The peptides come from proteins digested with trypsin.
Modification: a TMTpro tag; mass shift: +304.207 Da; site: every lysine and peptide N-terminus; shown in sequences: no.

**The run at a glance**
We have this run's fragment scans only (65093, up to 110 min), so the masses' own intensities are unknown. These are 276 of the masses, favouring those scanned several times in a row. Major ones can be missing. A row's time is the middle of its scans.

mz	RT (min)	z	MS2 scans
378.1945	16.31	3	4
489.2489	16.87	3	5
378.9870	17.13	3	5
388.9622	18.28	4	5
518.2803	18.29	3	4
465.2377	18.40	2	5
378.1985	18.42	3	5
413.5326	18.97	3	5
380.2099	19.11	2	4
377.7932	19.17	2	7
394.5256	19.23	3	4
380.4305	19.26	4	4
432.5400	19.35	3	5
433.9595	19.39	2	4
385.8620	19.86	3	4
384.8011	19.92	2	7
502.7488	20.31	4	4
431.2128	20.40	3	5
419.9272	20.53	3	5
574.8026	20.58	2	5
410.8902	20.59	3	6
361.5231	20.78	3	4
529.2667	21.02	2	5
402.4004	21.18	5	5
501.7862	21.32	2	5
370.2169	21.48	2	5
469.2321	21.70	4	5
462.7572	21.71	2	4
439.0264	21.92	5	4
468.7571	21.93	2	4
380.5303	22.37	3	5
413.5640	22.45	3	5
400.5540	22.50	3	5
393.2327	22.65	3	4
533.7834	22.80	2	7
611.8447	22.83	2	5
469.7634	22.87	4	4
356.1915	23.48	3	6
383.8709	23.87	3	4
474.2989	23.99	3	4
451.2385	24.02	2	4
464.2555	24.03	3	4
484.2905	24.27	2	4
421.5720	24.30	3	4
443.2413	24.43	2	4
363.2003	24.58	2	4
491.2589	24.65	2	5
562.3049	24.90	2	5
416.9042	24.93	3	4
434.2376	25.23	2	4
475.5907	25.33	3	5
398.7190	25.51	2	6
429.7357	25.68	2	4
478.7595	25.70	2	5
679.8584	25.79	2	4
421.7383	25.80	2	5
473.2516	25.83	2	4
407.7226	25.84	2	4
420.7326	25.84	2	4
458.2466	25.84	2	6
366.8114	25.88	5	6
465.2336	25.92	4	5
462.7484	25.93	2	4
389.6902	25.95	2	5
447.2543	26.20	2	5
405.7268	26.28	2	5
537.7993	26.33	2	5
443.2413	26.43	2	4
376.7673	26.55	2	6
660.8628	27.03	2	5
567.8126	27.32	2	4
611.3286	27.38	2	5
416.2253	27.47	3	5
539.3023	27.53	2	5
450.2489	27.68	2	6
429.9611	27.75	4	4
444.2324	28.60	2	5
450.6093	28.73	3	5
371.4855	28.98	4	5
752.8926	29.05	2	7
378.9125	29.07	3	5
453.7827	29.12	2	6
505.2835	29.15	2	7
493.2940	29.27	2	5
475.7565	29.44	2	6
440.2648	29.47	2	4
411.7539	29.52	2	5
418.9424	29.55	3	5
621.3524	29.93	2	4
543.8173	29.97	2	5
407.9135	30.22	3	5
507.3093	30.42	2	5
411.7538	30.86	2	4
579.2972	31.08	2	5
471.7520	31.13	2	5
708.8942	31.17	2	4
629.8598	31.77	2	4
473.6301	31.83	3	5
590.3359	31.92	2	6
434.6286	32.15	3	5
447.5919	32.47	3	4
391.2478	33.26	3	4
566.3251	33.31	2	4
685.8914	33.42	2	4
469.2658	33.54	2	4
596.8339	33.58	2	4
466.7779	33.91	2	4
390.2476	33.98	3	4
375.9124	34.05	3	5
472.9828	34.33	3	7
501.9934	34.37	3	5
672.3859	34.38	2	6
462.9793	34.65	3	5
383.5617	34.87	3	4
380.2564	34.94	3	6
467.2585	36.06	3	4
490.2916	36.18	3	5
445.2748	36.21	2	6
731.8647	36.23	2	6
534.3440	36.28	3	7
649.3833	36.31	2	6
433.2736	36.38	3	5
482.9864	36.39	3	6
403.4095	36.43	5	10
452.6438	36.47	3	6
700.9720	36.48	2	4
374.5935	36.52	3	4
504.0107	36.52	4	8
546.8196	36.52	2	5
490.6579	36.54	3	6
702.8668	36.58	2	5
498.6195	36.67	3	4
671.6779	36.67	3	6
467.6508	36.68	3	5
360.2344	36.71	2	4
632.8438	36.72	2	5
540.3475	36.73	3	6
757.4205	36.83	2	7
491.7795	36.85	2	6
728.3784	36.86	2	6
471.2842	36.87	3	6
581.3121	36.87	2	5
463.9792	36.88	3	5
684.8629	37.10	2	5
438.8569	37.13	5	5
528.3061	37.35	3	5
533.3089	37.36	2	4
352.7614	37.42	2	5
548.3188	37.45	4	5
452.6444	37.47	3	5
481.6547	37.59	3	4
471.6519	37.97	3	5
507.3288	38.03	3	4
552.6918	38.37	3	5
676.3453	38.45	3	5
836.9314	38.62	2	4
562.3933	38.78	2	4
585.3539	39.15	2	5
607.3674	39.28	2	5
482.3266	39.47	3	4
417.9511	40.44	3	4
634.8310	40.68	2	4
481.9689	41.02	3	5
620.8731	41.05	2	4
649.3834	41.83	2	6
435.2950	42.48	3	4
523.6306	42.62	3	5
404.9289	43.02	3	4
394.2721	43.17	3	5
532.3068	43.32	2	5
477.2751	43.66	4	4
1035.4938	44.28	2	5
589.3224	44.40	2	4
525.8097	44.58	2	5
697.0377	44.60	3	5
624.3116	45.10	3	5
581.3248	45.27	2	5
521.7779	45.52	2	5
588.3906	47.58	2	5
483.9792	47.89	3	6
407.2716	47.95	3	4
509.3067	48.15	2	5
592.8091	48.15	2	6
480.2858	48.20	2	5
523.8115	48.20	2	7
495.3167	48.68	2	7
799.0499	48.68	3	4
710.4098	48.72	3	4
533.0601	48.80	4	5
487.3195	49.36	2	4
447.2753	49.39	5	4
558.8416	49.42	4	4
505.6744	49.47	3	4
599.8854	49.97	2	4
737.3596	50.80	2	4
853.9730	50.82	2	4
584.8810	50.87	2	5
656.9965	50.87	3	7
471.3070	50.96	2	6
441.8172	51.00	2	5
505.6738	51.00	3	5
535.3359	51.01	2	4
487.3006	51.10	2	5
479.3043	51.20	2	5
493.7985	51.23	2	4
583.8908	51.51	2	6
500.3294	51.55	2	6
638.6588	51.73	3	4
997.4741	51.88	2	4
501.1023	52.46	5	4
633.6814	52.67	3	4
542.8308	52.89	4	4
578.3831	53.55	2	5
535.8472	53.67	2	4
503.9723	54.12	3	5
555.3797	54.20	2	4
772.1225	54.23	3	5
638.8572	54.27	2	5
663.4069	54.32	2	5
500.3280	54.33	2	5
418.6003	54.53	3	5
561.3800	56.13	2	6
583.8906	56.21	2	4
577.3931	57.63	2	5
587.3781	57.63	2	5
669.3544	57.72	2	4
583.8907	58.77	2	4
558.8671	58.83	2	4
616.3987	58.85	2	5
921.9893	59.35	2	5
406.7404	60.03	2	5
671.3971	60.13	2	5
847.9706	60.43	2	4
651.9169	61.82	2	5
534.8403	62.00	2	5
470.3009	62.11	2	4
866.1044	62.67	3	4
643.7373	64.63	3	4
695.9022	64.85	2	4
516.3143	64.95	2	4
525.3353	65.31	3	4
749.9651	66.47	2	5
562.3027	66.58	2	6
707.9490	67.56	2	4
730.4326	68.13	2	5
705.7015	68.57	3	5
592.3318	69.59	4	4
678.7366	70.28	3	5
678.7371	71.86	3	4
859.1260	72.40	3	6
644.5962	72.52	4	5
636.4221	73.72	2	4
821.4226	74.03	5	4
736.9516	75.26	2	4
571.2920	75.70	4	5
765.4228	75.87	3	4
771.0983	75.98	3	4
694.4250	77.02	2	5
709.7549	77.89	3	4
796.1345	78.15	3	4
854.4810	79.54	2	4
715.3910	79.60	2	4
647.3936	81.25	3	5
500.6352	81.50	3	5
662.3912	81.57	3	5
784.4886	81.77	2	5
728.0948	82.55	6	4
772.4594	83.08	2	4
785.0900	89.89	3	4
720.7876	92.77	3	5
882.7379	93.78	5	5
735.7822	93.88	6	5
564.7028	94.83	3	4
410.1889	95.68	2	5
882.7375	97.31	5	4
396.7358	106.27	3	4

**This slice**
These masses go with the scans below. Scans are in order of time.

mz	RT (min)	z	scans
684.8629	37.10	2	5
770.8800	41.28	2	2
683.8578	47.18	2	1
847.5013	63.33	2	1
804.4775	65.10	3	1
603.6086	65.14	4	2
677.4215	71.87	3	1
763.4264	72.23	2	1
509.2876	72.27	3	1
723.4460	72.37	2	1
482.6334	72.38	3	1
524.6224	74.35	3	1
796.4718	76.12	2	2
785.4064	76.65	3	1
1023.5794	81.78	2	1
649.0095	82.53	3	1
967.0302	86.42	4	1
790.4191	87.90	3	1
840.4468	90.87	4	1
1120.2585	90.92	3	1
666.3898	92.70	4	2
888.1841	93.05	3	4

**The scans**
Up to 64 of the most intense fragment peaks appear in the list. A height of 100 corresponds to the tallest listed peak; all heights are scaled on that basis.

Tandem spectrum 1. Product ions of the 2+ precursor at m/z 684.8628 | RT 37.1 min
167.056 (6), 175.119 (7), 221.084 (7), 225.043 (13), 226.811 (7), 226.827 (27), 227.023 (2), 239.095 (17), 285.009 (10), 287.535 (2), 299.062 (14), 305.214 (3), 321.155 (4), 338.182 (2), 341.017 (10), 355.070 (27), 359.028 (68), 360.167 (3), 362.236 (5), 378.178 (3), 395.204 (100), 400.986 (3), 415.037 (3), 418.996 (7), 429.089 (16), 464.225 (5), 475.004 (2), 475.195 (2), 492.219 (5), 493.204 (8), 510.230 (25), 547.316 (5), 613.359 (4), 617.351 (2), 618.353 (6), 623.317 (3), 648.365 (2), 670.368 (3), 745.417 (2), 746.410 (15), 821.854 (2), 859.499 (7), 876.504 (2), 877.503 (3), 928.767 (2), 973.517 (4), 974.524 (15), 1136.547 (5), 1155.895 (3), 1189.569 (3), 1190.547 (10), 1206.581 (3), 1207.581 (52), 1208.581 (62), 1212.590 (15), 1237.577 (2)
Annotated peaks: 175.119 = y1 +R | 338.182 = y2 +Y | 395.204 = y3 +G | 510.230 = y4 +N(+0.98) | 623.317 = y5 +L | 362.236 = b1 +G | 547.316 = b3 +QG | 618.353 = b4 +A | 746.410 = b5 +Q | 859.499 = b6 +L | 974.524 = b7 +N(+0.98) | 321.155 = y2-NH3 | 378.178 = y3-NH3 | 492.219 = y4-H2O | 493.204 = y4-NH3 | 305.214 = intact tag
Peptide matches:
#1 GQGAQLN(+0.98)GYR - 0.99

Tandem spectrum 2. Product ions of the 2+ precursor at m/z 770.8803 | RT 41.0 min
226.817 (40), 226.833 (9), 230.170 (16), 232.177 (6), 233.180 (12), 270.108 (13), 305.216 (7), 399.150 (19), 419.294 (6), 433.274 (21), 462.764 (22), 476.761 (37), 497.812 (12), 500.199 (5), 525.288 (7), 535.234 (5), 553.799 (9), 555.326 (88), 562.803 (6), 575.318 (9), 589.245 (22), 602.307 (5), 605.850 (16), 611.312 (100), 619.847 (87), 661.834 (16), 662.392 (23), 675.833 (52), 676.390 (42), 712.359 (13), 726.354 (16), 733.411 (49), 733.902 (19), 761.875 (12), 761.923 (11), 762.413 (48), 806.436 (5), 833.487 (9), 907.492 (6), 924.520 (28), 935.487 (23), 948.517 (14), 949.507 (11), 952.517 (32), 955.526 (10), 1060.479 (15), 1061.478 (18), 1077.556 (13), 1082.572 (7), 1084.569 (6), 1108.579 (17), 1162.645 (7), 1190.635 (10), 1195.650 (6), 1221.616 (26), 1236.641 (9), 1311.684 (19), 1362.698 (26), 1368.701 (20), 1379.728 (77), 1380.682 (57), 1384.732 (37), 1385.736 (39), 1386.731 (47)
Annotated peaks: 589.245 = y6 | 952.517 = b6 | 476.761 = b6++ | 525.288 = b7++ +P | 553.799 = b8++ +G | 1221.616 = b9 +D | 611.312 = b9++ | 675.833 = b10++ +E | 726.354 = b11++ +T | 935.487 = b6-NH3 | 602.307 = b9-H2O++ | 924.520 = a6 | 761.875 = precursor-H2O++ | 270.108 = internal-PGD | 399.150 = internal-EPGD | 500.199 = internal-PGDET | 305.216 = intact tag
Peptide matches:
#1 RFGGTEPGDETA - 0.98

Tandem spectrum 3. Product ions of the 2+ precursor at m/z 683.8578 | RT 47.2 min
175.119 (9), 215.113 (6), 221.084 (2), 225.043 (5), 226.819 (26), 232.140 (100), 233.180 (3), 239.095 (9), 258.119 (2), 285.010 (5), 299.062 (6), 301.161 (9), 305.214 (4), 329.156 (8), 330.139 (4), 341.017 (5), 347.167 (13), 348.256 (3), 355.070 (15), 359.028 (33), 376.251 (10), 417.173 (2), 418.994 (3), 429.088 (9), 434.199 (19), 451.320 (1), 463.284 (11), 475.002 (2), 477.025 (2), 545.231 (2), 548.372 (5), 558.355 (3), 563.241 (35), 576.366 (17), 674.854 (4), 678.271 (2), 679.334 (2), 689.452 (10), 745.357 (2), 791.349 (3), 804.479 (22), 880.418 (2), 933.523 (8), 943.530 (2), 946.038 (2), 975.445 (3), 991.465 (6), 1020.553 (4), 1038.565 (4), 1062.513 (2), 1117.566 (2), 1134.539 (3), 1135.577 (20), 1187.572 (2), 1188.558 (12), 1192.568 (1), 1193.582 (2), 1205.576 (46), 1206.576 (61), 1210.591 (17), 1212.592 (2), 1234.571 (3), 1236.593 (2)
Annotated peaks: 175.119 = y1 +R | 232.140 = y2 +G | 347.167 = y3 +N(+0.98) | 434.199 = y4 +S | 563.241 = y5 +E | 678.271 = y6 +D | 791.349 = y7 +I | 991.465 = y9 +SI | 376.251 = b1 +A | 463.284 = b2 +S | 576.366 = b3 +I | 689.452 = b4 +I | 804.479 = b5 +D | 933.523 = b6 +E | 1020.553 = b7 +S | 1135.577 = b8 +N(+0.98) | 215.113 = y2-NH3 | 329.156 = y3-H2O | 330.139 = y3-NH3 | 417.173 = y4-NH3 | 545.231 = y5-H2O | 558.355 = b3-H2O | 1117.566 = b8-H2O | 348.256 = a1 | 548.372 = a3 | 674.854 = precursor-H2O++ | 305.214 = intact tag
Peptide matches:
#1 ASIIDESN(+0.98)GR - 0.99

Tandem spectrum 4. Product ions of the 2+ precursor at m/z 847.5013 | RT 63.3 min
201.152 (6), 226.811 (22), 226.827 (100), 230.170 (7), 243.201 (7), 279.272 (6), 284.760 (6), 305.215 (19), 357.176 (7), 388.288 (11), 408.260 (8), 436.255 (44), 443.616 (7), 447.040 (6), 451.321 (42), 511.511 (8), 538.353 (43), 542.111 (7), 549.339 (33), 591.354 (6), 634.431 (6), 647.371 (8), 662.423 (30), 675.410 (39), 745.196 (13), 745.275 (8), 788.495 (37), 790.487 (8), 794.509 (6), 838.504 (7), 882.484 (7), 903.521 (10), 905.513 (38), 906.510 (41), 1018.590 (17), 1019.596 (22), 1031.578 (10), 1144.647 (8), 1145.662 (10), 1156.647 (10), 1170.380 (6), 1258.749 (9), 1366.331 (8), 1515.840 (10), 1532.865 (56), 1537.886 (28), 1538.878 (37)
Annotated peaks: 451.321 = y1 +K | 538.353 = y2 +S | 675.410 = y3 +H | 788.495 = y4 +I | 903.521 = y5 +D | 1031.578 = y6 +Q | 436.255 = b1 +M | 549.339 = b2 +L | 662.423 = b3 +I | 790.487 = b4 +Q | 905.513 = b5 +D | 1018.590 = b6 +I | 408.260 = a1 | 634.431 = a3 | 357.176 = internal-IQD | 305.215 = intact tag | 906.510 = b5 13C | 1019.596 = b6 13C
Peptide matches:
#1 MLIQDIHSK as its M+1 isotope - 0.99

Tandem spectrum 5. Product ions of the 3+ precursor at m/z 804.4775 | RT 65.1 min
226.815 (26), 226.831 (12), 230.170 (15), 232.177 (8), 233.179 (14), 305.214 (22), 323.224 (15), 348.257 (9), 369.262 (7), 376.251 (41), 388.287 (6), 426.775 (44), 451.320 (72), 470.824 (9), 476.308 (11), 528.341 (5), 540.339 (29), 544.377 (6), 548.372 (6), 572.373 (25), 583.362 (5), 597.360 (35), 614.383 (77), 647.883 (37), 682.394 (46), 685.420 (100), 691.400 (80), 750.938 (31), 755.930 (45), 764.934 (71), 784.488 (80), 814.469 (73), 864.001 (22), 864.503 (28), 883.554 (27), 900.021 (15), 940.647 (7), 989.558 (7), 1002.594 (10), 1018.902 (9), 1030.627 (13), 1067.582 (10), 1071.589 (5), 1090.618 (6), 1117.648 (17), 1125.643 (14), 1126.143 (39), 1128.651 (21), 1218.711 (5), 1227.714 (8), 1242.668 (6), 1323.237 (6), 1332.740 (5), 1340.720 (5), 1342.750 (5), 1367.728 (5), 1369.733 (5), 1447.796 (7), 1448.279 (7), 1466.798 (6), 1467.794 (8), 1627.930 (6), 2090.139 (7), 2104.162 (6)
Annotated peaks: 451.320 = y1 +K | 614.383 = y2 +Y | 685.420 = y3 +A | 784.488 = y4 +V | 883.554 = y5 +V | 1030.627 = y6 +F | 1117.648 = y7 +S | 1218.711 = y8 +T | 1332.740 = y9 +N | 369.262 = b1++ +K | 426.775 = b2++ +D | 476.308 = b3++ +V | 540.339 = b4++ +Q | 597.360 = b5++ +N | 647.883 = b6++ +T | 691.400 = b7++ +S | 764.934 = b8++ +F | 1627.930 = b9 +V | 814.469 = b9++ | 864.001 = b10++ +V | 682.394 = b7-H2O++ | 755.930 = b8-H2O++ | 305.214 = intact tag | 864.503 = b10++ 13C
Peptide matches:
#1 KDVQNTSFVVAYK - 0.99

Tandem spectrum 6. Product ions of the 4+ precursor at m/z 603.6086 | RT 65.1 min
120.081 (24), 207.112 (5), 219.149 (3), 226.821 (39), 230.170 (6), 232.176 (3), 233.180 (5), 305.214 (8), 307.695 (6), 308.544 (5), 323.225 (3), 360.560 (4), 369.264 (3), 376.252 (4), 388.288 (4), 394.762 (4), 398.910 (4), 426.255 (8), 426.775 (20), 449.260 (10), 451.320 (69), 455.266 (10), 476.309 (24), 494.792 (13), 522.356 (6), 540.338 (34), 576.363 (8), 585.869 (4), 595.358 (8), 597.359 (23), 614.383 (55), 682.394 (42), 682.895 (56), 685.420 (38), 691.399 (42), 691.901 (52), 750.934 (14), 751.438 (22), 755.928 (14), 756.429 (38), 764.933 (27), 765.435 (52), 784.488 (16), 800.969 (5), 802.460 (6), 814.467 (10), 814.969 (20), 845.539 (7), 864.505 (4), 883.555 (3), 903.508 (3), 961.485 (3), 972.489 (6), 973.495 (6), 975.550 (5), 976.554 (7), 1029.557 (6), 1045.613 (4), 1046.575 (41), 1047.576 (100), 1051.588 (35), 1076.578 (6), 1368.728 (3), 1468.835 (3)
The same neutral mass as scan 5, at another charge and at about the same time. Recurring here: that scan's b7++, b8++, b9++, y1, y2, y3, y4 and y5.
Annotated peaks: 451.320 = y1 +K | 614.383 = y2 +Y | 307.695 = y2++ | 685.420 = y3 +A | 784.488 = y4 +V | 883.555 = y5 +V | 369.264 = b1++ +K | 426.775 = b2++ +D | 476.309 = b3++ +V | 540.338 = b4++ +Q | 597.359 = b5++ +N | 691.399 = b7++ +TS | 764.933 = b8++ +F | 814.467 = b9++ +V | 682.394 = b7-H2O++ | 755.928 = b8-H2O++ | 120.081 = immonium F | 305.214 = intact tag | 682.895 = b7-H2O++ 13C | 691.901 = b7++ 13C
Peptide matches:
#1 KDVQNTSFVVAYK - 0.99

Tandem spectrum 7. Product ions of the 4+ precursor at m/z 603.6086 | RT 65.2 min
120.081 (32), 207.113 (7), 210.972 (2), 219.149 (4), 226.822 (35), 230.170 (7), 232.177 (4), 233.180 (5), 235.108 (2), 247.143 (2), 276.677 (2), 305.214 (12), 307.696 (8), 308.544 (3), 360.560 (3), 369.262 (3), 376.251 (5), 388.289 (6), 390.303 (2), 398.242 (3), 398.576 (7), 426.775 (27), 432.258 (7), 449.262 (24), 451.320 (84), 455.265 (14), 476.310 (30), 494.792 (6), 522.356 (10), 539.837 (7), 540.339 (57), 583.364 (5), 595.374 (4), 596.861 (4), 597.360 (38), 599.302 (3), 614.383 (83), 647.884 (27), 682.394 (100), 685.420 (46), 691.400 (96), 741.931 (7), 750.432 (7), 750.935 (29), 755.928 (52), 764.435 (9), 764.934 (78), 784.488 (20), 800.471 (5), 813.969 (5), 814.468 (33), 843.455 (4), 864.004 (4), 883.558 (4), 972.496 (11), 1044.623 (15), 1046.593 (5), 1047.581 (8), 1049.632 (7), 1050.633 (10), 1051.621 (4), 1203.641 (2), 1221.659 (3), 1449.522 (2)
The same precursor as scan 6 and at about the same time. Shared peaks include scan 6's b8++, b9++, y1, y2, y2++, y3, y4 and y5.
Annotated peaks: 451.320 = y1 +K | 614.383 = y2 +Y | 307.696 = y2++ | 685.420 = y3 +A | 784.488 = y4 +V | 883.558 = y5 +V | 369.262 = b1++ +K | 426.775 = b2++ +D | 476.310 = b3++ +V | 540.339 = b4++ +Q | 597.360 = b5++ +N | 647.884 = b6++ +T | 691.400 = b7++ +S | 764.934 = b8++ +F | 814.468 = b9++ +V | 864.004 = b10++ +V | 682.394 = b7-H2O++ | 755.928 = b8-H2O++ | 207.113 = internal-SF-CO | 219.149 = internal-FV-CO | 235.108 = internal-SF | 247.143 = internal-FV | 120.081 = immonium F | 305.214 = intact tag
Peptide matches:
#1 KDVQNTSFVVAYK - 0.99

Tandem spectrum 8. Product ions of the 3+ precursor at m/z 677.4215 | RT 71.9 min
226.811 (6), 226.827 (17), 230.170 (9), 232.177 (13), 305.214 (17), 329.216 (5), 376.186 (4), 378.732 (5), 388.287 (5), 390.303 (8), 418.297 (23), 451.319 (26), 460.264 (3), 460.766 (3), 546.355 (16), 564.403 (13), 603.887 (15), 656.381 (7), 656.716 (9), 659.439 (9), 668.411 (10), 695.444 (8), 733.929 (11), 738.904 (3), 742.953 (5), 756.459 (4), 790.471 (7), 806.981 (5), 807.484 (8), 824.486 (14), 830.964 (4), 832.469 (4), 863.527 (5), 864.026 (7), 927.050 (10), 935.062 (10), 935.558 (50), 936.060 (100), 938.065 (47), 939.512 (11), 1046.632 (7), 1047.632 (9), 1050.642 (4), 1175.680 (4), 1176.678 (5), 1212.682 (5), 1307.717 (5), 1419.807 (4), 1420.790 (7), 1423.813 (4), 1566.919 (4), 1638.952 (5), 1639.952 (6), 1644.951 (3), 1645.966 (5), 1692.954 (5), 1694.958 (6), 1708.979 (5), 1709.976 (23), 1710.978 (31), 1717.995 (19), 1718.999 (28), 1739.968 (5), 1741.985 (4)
Annotated peaks: 451.319 = y1 +K | 564.403 = y2 +L | 695.444 = y3 +M | 824.486 = y4 +E | 939.512 = y5 +D | 742.953 = y7++ +LK | 806.981 = y8++ +Q | 418.297 = b1 +L | 546.355 = b2 +Q | 659.439 = b3 +L | 603.887 = b5++ +KD | 668.411 = b6++ +E | 733.929 = b7++ +M | 790.471 = b8++ +L | 390.303 = a1 | 305.214 = intact tag | 807.484 = y8++ 13C
Peptide matches:
#1 LQLKDEMLK - 0.99

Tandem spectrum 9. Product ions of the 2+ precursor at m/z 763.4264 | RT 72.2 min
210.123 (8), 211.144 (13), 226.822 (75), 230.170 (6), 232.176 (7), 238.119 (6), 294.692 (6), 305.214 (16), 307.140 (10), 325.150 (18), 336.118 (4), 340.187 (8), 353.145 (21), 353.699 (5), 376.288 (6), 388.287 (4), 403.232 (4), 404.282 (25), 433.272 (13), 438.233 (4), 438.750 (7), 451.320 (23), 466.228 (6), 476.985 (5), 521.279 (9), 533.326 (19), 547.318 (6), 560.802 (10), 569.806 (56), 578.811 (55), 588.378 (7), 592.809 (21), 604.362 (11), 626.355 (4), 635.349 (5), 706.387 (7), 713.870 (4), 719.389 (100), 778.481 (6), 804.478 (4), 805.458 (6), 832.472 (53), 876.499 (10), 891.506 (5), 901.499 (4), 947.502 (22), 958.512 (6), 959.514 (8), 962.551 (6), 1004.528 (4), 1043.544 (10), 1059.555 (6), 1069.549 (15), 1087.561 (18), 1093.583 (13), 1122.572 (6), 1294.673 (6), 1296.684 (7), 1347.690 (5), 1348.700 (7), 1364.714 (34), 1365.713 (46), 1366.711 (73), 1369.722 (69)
Annotated peaks: 891.506 = y9 | 962.551 = y10 +A | 1093.583 = y11 +M | 433.272 = b1 +Q | 635.349 = b3 +MA | 706.387 = b4 +A | 805.458 = b5 +V | 876.499 = b6 +A | 305.214 = intact tag
Peptide matches:
#1 QMAAVAFASVAR - 0.90

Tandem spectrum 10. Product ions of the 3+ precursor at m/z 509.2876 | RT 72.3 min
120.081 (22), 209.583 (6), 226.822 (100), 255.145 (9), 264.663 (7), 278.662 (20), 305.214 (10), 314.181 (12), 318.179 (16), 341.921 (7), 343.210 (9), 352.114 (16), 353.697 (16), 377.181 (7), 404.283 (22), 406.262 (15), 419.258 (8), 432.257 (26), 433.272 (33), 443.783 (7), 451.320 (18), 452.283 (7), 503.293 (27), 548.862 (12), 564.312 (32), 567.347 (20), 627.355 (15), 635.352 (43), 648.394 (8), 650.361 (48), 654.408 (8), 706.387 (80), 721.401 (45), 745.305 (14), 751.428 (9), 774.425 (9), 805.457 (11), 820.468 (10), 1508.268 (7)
The same neutral mass as scan 9, at another charge and at about the same time. The peaks in common include that scan's b1, b3, b4 and b5.
Annotated peaks: 432.257 = y4 | 503.293 = y5 +A | 650.361 = y6 +F | 721.401 = y7 +A | 820.468 = y8 +V | 433.272 = b1 +Q | 564.312 = b2 +M | 635.352 = b3 +A | 706.387 = b4 +A | 805.457 = b5 +V | 318.179 = internal-VAF | 377.181 = internal-AFAS | 120.081 = immonium F | 305.214 = intact tag
Peptide matches:
#1 QMAAVAFASVAR - 0.99

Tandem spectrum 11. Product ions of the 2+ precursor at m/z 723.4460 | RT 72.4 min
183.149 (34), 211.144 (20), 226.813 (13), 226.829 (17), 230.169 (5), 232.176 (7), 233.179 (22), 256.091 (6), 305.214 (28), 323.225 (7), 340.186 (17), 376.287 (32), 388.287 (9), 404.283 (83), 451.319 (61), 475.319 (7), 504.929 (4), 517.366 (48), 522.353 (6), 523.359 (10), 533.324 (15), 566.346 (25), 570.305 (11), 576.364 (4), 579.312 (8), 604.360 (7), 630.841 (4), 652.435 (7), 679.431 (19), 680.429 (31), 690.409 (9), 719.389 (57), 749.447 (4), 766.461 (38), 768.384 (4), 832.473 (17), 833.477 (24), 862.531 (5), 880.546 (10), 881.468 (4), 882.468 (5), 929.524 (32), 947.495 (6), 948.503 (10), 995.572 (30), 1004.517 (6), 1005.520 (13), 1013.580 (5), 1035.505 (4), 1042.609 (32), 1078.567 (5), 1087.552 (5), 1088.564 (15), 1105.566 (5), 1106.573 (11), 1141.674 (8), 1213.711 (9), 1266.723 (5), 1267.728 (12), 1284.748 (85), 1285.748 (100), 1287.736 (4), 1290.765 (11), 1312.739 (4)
Annotated peaks: 451.319 = y1 +K | 566.346 = y2 +D | 679.431 = y3 +L | 766.461 = y4 +S | 929.524 = y5 +Y | 1042.609 = y6 +L | 404.283 = b1 +V | 517.366 = b2 +L | 680.429 = b3 +Y | 880.546 = b5 +SL | 995.572 = b6 +D | 749.447 = b4-H2O | 862.531 = b5-H2O | 376.287 = a1 | 652.435 = a3 | 305.214 = intact tag
Peptide matches:
#1 VLYSLDK - 0.99

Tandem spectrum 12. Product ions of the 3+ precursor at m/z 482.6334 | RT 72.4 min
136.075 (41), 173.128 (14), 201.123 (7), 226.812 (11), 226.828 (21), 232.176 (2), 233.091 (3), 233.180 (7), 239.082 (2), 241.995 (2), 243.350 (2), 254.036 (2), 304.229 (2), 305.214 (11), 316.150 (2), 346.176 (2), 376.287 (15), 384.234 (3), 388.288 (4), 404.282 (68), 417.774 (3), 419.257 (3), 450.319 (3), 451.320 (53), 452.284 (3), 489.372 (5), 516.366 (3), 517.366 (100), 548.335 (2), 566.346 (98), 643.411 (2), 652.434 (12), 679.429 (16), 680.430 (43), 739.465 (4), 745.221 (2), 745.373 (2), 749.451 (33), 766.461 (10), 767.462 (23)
Same neutral mass as scan 11, in a different charge state and at about the same time. The peaks in common include that scan's b1, b2, b3, y1, y2, y3 and y4.
Annotated peaks: 451.320 = y1 +K | 566.346 = y2 +D | 679.429 = y3 +L | 766.461 = y4 +S | 404.282 = b1 +V | 517.366 = b2 +L | 680.430 = b3 +Y | 767.462 = b4 +S | 548.335 = y2-H2O | 749.451 = b4-H2O | 376.287 = a1 | 489.372 = a2 | 652.434 = a3 | 739.465 = a4 | 173.128 = internal-SL-CO | 201.123 = internal-SL | 316.150 = internal-SLD | 136.075 = immonium Y | 305.214 = intact tag
Peptide matches:
#1 VLYSLDK - 0.99

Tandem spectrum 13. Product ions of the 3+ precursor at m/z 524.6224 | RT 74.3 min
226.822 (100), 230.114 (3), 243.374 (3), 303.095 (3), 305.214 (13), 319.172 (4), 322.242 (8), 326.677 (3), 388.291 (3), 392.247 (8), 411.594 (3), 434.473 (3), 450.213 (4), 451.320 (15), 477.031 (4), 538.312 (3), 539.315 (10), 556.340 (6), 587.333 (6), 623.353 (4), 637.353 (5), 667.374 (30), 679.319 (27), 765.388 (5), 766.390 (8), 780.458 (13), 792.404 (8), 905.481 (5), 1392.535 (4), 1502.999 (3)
Annotated peaks: 319.172 = y3 +SGR | 450.213 = y4 +M | 679.319 = y6 +TQ | 792.404 = y7 +I | 905.481 = y8 +L | 392.247 = b1 +S | 539.315 = b2 +F | 667.374 = b3 +Q | 780.458 = b4 +L | 305.214 = intact tag
Peptide matches:
#1 SFQLITQMSGR - 0.99

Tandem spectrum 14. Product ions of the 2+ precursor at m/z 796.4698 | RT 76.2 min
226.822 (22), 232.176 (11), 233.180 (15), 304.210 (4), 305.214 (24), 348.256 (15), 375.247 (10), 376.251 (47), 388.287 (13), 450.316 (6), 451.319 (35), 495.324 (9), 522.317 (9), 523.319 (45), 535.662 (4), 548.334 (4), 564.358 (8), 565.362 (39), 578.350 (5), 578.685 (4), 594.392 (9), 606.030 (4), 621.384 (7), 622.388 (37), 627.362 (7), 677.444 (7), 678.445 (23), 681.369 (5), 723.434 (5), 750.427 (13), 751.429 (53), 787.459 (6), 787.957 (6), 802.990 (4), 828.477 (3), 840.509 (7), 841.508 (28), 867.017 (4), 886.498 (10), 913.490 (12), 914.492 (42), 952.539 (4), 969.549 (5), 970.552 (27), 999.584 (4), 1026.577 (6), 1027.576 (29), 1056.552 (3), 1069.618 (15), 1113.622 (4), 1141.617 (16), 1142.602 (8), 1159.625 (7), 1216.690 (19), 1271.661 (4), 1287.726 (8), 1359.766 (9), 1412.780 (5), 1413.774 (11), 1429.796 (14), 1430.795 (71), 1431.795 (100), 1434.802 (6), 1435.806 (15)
Annotated peaks: 451.319 = y1 +K | 565.362 = y2 +N | 678.445 = y3 +L | 841.508 = y4 +Y | 970.552 = y5 +E | 1069.618 = y6 +V | 1216.690 = y7 +F | 376.251 = b1 +A | 523.319 = b2 +F | 622.388 = b3 +V | 751.429 = b4 +E | 914.492 = b5 +Y | 1027.576 = b6 +L | 1141.617 = b7 +N | 548.334 = y2-NH3 | 952.539 = y5-H2O | 348.256 = a1 | 495.324 = a2 | 594.392 = a3 | 723.434 = a4 | 886.498 = a5 | 999.584 = a6 | 1113.622 = a7 | 787.459 = precursor-H2O++ | 787.957 = precursor-NH3++ | 305.214 = intact tag
Peptide matches:
#1 AFVEYLNK - 0.99

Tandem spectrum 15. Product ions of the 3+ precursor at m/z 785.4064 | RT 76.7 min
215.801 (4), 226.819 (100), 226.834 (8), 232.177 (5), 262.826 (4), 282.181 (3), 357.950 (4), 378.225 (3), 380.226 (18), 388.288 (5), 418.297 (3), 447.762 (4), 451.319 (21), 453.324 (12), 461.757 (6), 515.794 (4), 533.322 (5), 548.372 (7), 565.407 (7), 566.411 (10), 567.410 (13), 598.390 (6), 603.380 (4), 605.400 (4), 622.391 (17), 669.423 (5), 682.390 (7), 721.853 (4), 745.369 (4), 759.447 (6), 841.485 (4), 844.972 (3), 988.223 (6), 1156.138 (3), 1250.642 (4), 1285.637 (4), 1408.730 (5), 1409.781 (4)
Annotated peaks: 451.319 = y1 +K | 598.390 = y2 +F | 669.423 = y3 +A | 841.485 = y5 +GD | 1285.637 = y10 | 622.391 = b3 +VFA | 759.447 = b4 +H | 380.226 = b4++ | 461.757 = b5++ +Y | 721.853 = b10++
Peptide matches:
#1 VFAHYFGNSDAGDAFK - 0.99

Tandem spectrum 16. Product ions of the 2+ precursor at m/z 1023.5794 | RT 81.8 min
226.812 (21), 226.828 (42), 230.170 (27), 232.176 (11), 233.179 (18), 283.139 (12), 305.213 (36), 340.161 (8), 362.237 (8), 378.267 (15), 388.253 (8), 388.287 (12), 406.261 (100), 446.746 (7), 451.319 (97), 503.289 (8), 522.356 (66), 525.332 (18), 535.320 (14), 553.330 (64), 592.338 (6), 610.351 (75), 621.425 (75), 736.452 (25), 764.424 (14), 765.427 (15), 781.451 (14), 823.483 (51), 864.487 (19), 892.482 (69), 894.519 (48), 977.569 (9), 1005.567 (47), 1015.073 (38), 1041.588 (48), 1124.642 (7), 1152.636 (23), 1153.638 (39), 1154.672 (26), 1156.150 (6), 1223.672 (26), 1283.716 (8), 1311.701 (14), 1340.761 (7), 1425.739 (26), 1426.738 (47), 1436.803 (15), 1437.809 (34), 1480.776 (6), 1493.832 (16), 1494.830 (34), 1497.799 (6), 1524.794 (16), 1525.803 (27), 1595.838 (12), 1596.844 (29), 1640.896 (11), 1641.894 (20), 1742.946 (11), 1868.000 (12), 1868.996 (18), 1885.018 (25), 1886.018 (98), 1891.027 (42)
Annotated peaks: 451.319 = y1 +K | 522.356 = y2 +A | 621.425 = y3 +V | 736.452 = y4 +D | 823.483 = y5 +S | 894.519 = y6 +A | 1041.588 = y7 +F | 1154.672 = y8 +L | 1436.803 = y11 +PGQ | 1493.832 = y12 +G | 1640.896 = y13 +F | 406.261 = b1 +T | 553.330 = b2 +F | 610.351 = b3 +G | 764.424 = b5 +PG | 892.482 = b6 +Q | 1005.567 = b7 +L | 1152.636 = b8 +F | 1223.672 = b9 +A | 1425.739 = b11 +SD | 1524.794 = b12 +V | 1595.838 = b13 +A | 535.320 = b2-H2O | 592.338 = b3-H2O | 378.267 = a1 | 525.332 = a2 | 864.487 = a6 | 977.569 = a7 | 1124.642 = a8 | 1015.073 = precursor-NH3++ | 283.139 = internal-PGQ | 340.161 = internal-GPGQ | 305.213 = intact tag | 1525.803 = b12 13C | 1641.894 = y13 13C
Peptide matches:
#1 TFGPGQLFASDVAK - 0.99

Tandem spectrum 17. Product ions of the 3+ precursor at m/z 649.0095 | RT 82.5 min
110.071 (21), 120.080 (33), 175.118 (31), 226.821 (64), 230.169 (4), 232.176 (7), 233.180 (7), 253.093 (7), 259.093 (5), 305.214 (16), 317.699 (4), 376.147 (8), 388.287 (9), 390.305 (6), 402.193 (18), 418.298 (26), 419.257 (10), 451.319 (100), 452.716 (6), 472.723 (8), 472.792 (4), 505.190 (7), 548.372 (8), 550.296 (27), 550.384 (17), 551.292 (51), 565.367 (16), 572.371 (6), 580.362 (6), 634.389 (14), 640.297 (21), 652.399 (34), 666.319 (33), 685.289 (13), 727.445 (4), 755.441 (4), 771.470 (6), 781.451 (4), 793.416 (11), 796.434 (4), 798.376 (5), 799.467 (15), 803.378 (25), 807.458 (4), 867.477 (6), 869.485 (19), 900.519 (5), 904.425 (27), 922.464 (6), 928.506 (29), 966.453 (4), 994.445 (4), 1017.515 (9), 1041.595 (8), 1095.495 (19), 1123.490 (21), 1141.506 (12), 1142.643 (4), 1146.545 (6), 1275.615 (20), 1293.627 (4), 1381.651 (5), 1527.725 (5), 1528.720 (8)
Annotated peaks: 175.118 = y1 +R | 551.292 = y5 | 666.319 = y6 +D | 803.378 = y7 +H | 402.193 = y7++ | 904.425 = y8 +T | 452.716 = y8++ | 1017.515 = y9 +L | 1146.545 = y10 +E | 1293.627 = y11 +F | 1527.725 = y13 +FS | 418.298 = b1 +I | 565.367 = b2 +F | 652.399 = b3 +S | 799.467 = b4 +F | 928.506 = b5 +E | 1041.595 = b6 +L | 1142.643 = b7 +T | 1275.615 = y11-H2O | 634.389 = b3-H2O | 781.451 = b4-H2O | 390.305 = a1 | 771.470 = a4 | 900.519 = a5 | 253.093 = internal-HD | 110.071 = immonium H | 120.080 = immonium F | 305.214 = intact tag | 1528.720 = y13 13C
Peptide matches:
#1 IFSFELTHDGATFR - 0.99

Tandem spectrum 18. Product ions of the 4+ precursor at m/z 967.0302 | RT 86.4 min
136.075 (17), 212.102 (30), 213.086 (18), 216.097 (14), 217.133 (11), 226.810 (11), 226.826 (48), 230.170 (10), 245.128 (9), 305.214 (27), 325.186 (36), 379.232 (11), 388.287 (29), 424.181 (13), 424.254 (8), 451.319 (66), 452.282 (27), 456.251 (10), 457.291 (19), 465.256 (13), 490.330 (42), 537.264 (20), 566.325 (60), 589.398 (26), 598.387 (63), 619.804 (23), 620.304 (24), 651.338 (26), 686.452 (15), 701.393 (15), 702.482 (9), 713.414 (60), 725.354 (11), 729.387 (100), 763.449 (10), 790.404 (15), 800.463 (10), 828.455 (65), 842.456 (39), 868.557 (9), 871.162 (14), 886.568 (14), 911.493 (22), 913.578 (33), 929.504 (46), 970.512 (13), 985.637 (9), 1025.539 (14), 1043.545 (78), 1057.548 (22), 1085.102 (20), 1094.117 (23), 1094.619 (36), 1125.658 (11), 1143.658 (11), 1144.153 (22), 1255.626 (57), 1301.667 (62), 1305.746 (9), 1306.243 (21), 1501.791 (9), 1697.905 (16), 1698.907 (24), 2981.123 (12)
Annotated peaks: 451.319 = y1 +K | 598.387 = y2 +F | 713.414 = y3 +D | 842.456 = y4 +E | 970.512 = y5 +Q | 1057.548 = y6 +S | 1301.667 = y8 +PF | 651.338 = y8++ | 1501.791 = y10 +SL | 1697.905 = y12 +PV | 1094.117 = y14++ +GK | 1143.658 = y15++ +V | 800.463 = y16+++ +L | 1305.746 = y18++ +PN | 452.282 = b1 +F | 566.325 = b2 +N | 729.387 = b3 +Y | 828.455 = b4 +V | 929.504 = b5 +T | 1043.545 = b6 +N | 1255.626 = b8 +PD | 911.493 = b5-H2O | 1025.539 = b6-H2O | 701.393 = a3 | 212.102 = internal-NP | 213.086 = internal-PD | 216.097 = internal-TN | 217.133 = internal-PF-CO | 245.128 = internal-PF | 325.186 = internal-PNL | 424.181 = internal-NPDP | 424.254 = internal-PNLV | 490.330 = internal-GK | 537.264 = internal-PDPNL | 589.398 = internal-VGK | 686.452 = internal-VGKP | 702.482 = internal-LVGK | 913.578 = internal-PNLVGK | 136.075 = immonium Y | 305.214 = intact tag | 1094.619 = y14++ 13C | 1144.153 = y15++ 13C | 1306.243 = y18++ 13C | 1698.907 = y12 13C
Peptide matches:
#1 FNYVTNPDPNLVGKPVSLPFSQEDFK - 0.99

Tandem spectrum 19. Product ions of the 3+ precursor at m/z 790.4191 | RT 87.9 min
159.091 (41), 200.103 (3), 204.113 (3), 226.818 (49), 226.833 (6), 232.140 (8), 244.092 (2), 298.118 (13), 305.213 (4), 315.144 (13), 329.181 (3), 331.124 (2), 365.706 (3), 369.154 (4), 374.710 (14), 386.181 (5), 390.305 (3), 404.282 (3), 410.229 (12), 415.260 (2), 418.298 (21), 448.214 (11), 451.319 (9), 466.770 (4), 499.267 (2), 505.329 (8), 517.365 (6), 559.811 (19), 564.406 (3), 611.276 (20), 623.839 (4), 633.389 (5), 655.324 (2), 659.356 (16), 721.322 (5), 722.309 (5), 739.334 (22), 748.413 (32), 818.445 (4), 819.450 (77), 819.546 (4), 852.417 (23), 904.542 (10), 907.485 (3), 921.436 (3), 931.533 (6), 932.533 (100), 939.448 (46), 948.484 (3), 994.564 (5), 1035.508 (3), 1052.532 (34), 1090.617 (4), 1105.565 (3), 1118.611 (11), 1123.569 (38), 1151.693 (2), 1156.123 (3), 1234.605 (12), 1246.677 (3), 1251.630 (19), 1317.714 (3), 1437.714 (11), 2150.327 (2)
Annotated peaks: 232.140 = y2 +GR | 448.214 = y4 +SE | 611.276 = y5 +Y | 739.334 = y6 +Q | 852.417 = y7 +L | 939.448 = y8 +S | 1052.532 = y9 +L | 1123.569 = y10 +A | 1251.630 = y11 +Q | 1437.714 = y12 +W | 418.298 = b1 +L | 505.329 = b2 +S | 633.389 = b3 +Q | 748.413 = b4 +D | 819.450 = b5 +A | 932.533 = b6 +L | 1118.611 = b7 +W | 1246.677 = b8 +Q | 1317.714 = b9 +A | 721.322 = y6-H2O | 722.309 = y6-NH3 | 921.436 = y8-H2O | 1035.508 = y9-NH3 | 1105.565 = y10-H2O | 1234.605 = y11-NH3 | 390.305 = a1 | 904.542 = a6 | 1090.617 = a7 | 200.103 = internal-QA | 244.092 = internal-QD | 315.144 = internal-WQ | 329.181 = internal-SLQ | 331.124 = internal-SQD | 386.181 = internal-WQA | 499.267 = internal-ALWQ | 159.091 = immonium W | 305.213 = intact tag
Peptide matches:
#1 LSQDALWQALSLQYSEGR - 0.99

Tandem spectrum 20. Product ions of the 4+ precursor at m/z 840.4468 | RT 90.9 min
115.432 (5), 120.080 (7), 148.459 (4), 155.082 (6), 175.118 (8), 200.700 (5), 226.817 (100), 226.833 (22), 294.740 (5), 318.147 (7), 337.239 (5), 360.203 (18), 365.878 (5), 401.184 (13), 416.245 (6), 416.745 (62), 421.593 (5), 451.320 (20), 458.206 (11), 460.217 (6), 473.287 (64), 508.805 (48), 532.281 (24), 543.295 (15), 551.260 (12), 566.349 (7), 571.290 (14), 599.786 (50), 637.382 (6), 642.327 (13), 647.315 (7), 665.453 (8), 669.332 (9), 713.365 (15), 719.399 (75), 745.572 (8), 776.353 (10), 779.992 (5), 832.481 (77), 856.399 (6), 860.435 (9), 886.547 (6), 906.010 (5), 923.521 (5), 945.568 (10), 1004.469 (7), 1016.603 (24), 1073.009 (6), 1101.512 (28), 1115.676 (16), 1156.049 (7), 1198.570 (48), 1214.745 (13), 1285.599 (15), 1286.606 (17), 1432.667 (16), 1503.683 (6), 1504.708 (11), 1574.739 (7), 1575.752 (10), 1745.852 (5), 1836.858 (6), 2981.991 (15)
Annotated peaks: 175.118 = y1 +R | 532.281 = y5 | 647.315 = y6 +D | 776.353 = y7 +E | 1004.469 = y9 +LD | 1101.512 = y10 +P | 551.260 = y10++ | 1198.570 = y11 +P | 599.786 = y11++ | 1285.599 = y12 +S | 1432.667 = y13 +F | 1574.739 = y15 +AA | 1073.009 = y21++ | 719.399 = b6 | 832.481 = b7 +I | 945.568 = b8 +L | 1016.603 = b9 +A | 1115.676 = b10 +V | 1214.745 = b11 +V | 155.082 = internal-PG | 318.147 = internal-M(+15.99)GI | 401.184 = internal-PGVM(+15.99) | 458.206 = internal-PGVM(+15.99)G | 571.290 = internal-PGVM(+15.99)GI | 120.080 = immonium F | 1286.606 = y12 13C | 1575.752 = y15 13C
Peptide matches:
#1 SGVGGGILAVVPGVM(+15.99)GIAAFSPPLDEDGNSVR - 0.99

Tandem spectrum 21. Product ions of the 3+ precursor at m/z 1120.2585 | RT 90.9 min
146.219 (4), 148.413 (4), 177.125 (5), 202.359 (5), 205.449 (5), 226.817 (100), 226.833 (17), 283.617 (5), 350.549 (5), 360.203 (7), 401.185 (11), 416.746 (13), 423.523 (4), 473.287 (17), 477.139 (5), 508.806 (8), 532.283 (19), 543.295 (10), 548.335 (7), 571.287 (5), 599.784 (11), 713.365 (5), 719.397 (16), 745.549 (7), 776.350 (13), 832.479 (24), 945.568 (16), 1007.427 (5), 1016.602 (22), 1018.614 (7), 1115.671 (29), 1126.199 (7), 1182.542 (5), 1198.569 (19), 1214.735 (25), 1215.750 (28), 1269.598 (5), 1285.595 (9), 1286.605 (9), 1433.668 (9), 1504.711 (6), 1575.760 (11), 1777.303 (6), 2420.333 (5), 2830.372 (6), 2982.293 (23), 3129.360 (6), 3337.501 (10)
Same neutral mass as scan 20, in a different charge state and at about the same time. Shared peaks include that scan's b9, b10, b11, y5, y7, y11, y11++ and y12.
Annotated peaks: 532.283 = y5 | 776.350 = y7 +ED | 1198.569 = y11 | 599.784 = y11++ | 1285.595 = y12 +S | 548.335 = b3 +SGV | 719.397 = b6 +GGG | 832.479 = b7 +I | 945.568 = b8 +L | 1016.602 = b9 +A | 1115.671 = b10 +V | 1214.735 = b11 +V | 401.185 = internal-PGVM(+15.99) | 571.287 = internal-PGVM(+15.99)GI | 1286.605 = y12 13C
Peptide matches:
#1 SGVGGGILAVVPGVM(+15.99)GIAAFSPPLDEDGNSVR - 0.90

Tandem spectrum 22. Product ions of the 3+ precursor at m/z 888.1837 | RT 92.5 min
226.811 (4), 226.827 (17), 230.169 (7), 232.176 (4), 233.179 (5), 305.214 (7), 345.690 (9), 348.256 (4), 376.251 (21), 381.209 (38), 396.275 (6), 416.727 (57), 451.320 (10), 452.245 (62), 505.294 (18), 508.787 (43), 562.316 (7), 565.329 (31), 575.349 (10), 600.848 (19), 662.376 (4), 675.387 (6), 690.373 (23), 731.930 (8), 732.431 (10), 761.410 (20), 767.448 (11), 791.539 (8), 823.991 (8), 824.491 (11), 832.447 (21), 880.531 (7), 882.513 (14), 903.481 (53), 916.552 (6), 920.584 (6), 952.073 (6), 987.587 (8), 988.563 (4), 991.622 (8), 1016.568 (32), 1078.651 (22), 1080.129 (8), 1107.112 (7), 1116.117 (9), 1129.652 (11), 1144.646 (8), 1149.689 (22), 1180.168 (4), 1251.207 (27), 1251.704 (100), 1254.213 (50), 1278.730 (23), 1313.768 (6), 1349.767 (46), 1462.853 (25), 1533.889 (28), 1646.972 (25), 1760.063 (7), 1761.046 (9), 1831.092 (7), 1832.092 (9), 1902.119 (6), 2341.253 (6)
Annotated peaks: 451.320 = y1 +K | 791.539 = y4 +ALR | 396.275 = y4++ | 920.584 = y5 +E | 991.622 = y6 +A | 1078.651 = y7 +S | 1149.689 = y8 +A | 575.349 = y8++ | 1278.730 = y9 +E | 1349.767 = y10 +A | 675.387 = y10++ | 1462.853 = y11 +I | 731.930 = y11++ | 1533.889 = y12 +A | 767.448 = y12++ | 1646.972 = y13 +L | 823.991 = y13++ | 1760.063 = y14 +I | 880.531 = y14++ | 1831.092 = y15 +A | 1902.119 = y16 +A | 376.251 = b1 +A | 505.294 = b2 +E | 562.316 = b3 +G | 690.373 = b4 +Q | 761.410 = b5 +A | 832.447 = b6 +A | 903.481 = b7 +A | 1016.568 = b8 +I | 1129.652 = b9 +L | 1313.768 = b11 +AI | 348.256 = a1 | 662.376 = a4 | 882.513 = precursor-NH3+++ | 305.214 = intact tag | 732.431 = y11++ 13C | 824.491 = y13++ 13C | 1832.092 = y15 13C
Peptide matches:
#1 AEGQAAAILAIAEASAEALRK - 0.99

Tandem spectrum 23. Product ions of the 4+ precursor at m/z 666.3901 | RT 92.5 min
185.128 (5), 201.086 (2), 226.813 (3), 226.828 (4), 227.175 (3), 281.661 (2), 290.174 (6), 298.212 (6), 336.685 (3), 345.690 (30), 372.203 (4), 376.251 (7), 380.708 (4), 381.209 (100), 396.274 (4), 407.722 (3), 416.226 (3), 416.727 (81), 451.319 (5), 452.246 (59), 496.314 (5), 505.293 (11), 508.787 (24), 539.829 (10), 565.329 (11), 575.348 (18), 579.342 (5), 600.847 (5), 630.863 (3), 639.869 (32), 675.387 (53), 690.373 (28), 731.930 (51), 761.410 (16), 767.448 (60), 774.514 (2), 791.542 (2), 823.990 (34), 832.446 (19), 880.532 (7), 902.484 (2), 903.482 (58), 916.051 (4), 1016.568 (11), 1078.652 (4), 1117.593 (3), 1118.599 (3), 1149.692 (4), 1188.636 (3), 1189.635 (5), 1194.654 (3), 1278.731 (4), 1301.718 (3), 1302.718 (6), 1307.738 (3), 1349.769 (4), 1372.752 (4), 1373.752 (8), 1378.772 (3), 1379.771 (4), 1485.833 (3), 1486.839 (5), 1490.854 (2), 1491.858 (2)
Same neutral mass as scan 22, in a different charge state and at about the same time. Shared peaks include that scan's y8++, y9, y10, y10++, y11++, y12++, y13++ and y14++.
Annotated peaks: 451.319 = y1 +K | 791.542 = y4 +ALR | 396.274 = y4++ | 496.314 = y6++ +AE | 1078.652 = y7 +S | 539.829 = y7++ | 1149.692 = y8 +A | 575.348 = y8++ | 1278.731 = y9 +E | 639.869 = y9++ | 1349.769 = y10 +A | 675.387 = y10++ | 731.930 = y11++ +I | 767.448 = y12++ +A | 823.990 = y13++ +L | 880.532 = y14++ +I | 916.051 = y15++ +A | 376.251 = b1 +A | 505.293 = b2 +E | 690.373 = b4 +GQ | 761.410 = b5 +A | 832.446 = b6 +A | 903.482 = b7 +A | 1016.568 = b8 +I | 774.514 = y4-NH3 | 630.863 = y9-H2O++ | 185.128 = internal-AI | 201.086 = internal-AE | 227.175 = internal-IL | 298.212 = internal-AIL
Peptide matches:
#1 AEGQAAAILAIAEASAEALRK - 0.99

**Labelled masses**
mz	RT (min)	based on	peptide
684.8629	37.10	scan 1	GQGAQLN(+0.98)GYR
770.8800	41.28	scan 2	RFGGTEPGDETA
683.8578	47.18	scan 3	ASIIDESN(+0.98)GR
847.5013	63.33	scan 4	MLIQDIHSK as its M+1 isotope
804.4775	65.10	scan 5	KDVQNTSFVVAYK
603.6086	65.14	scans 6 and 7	KDVQNTSFVVAYK
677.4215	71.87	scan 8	LQLKDEMLK
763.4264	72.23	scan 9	QMAAVAFASVAR
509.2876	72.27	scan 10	QMAAVAFASVAR
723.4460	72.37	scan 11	VLYSLDK
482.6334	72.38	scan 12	VLYSLDK
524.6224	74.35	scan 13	SFQLITQMSGR
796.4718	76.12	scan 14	AFVEYLNK
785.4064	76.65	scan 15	VFAHYFGNSDAGDAFK
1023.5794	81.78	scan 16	TFGPGQLFASDVAK
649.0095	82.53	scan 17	IFSFELTHDGATFR
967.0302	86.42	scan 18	FNYVTNPDPNLVGKPVSLPFSQEDFK
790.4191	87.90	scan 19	LSQDALWQALSLQYSEGR
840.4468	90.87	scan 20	SGVGGGILAVVPGVM(+15.99)GIAAFSPPLDEDGNSVR
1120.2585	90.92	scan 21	SGVGGGILAVVPGVM(+15.99)GIAAFSPPLDEDGNSVR
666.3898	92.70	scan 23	AEGQAAAILAIAEASAEALRK
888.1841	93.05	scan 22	AEGQAAAILAIAEASAEALRK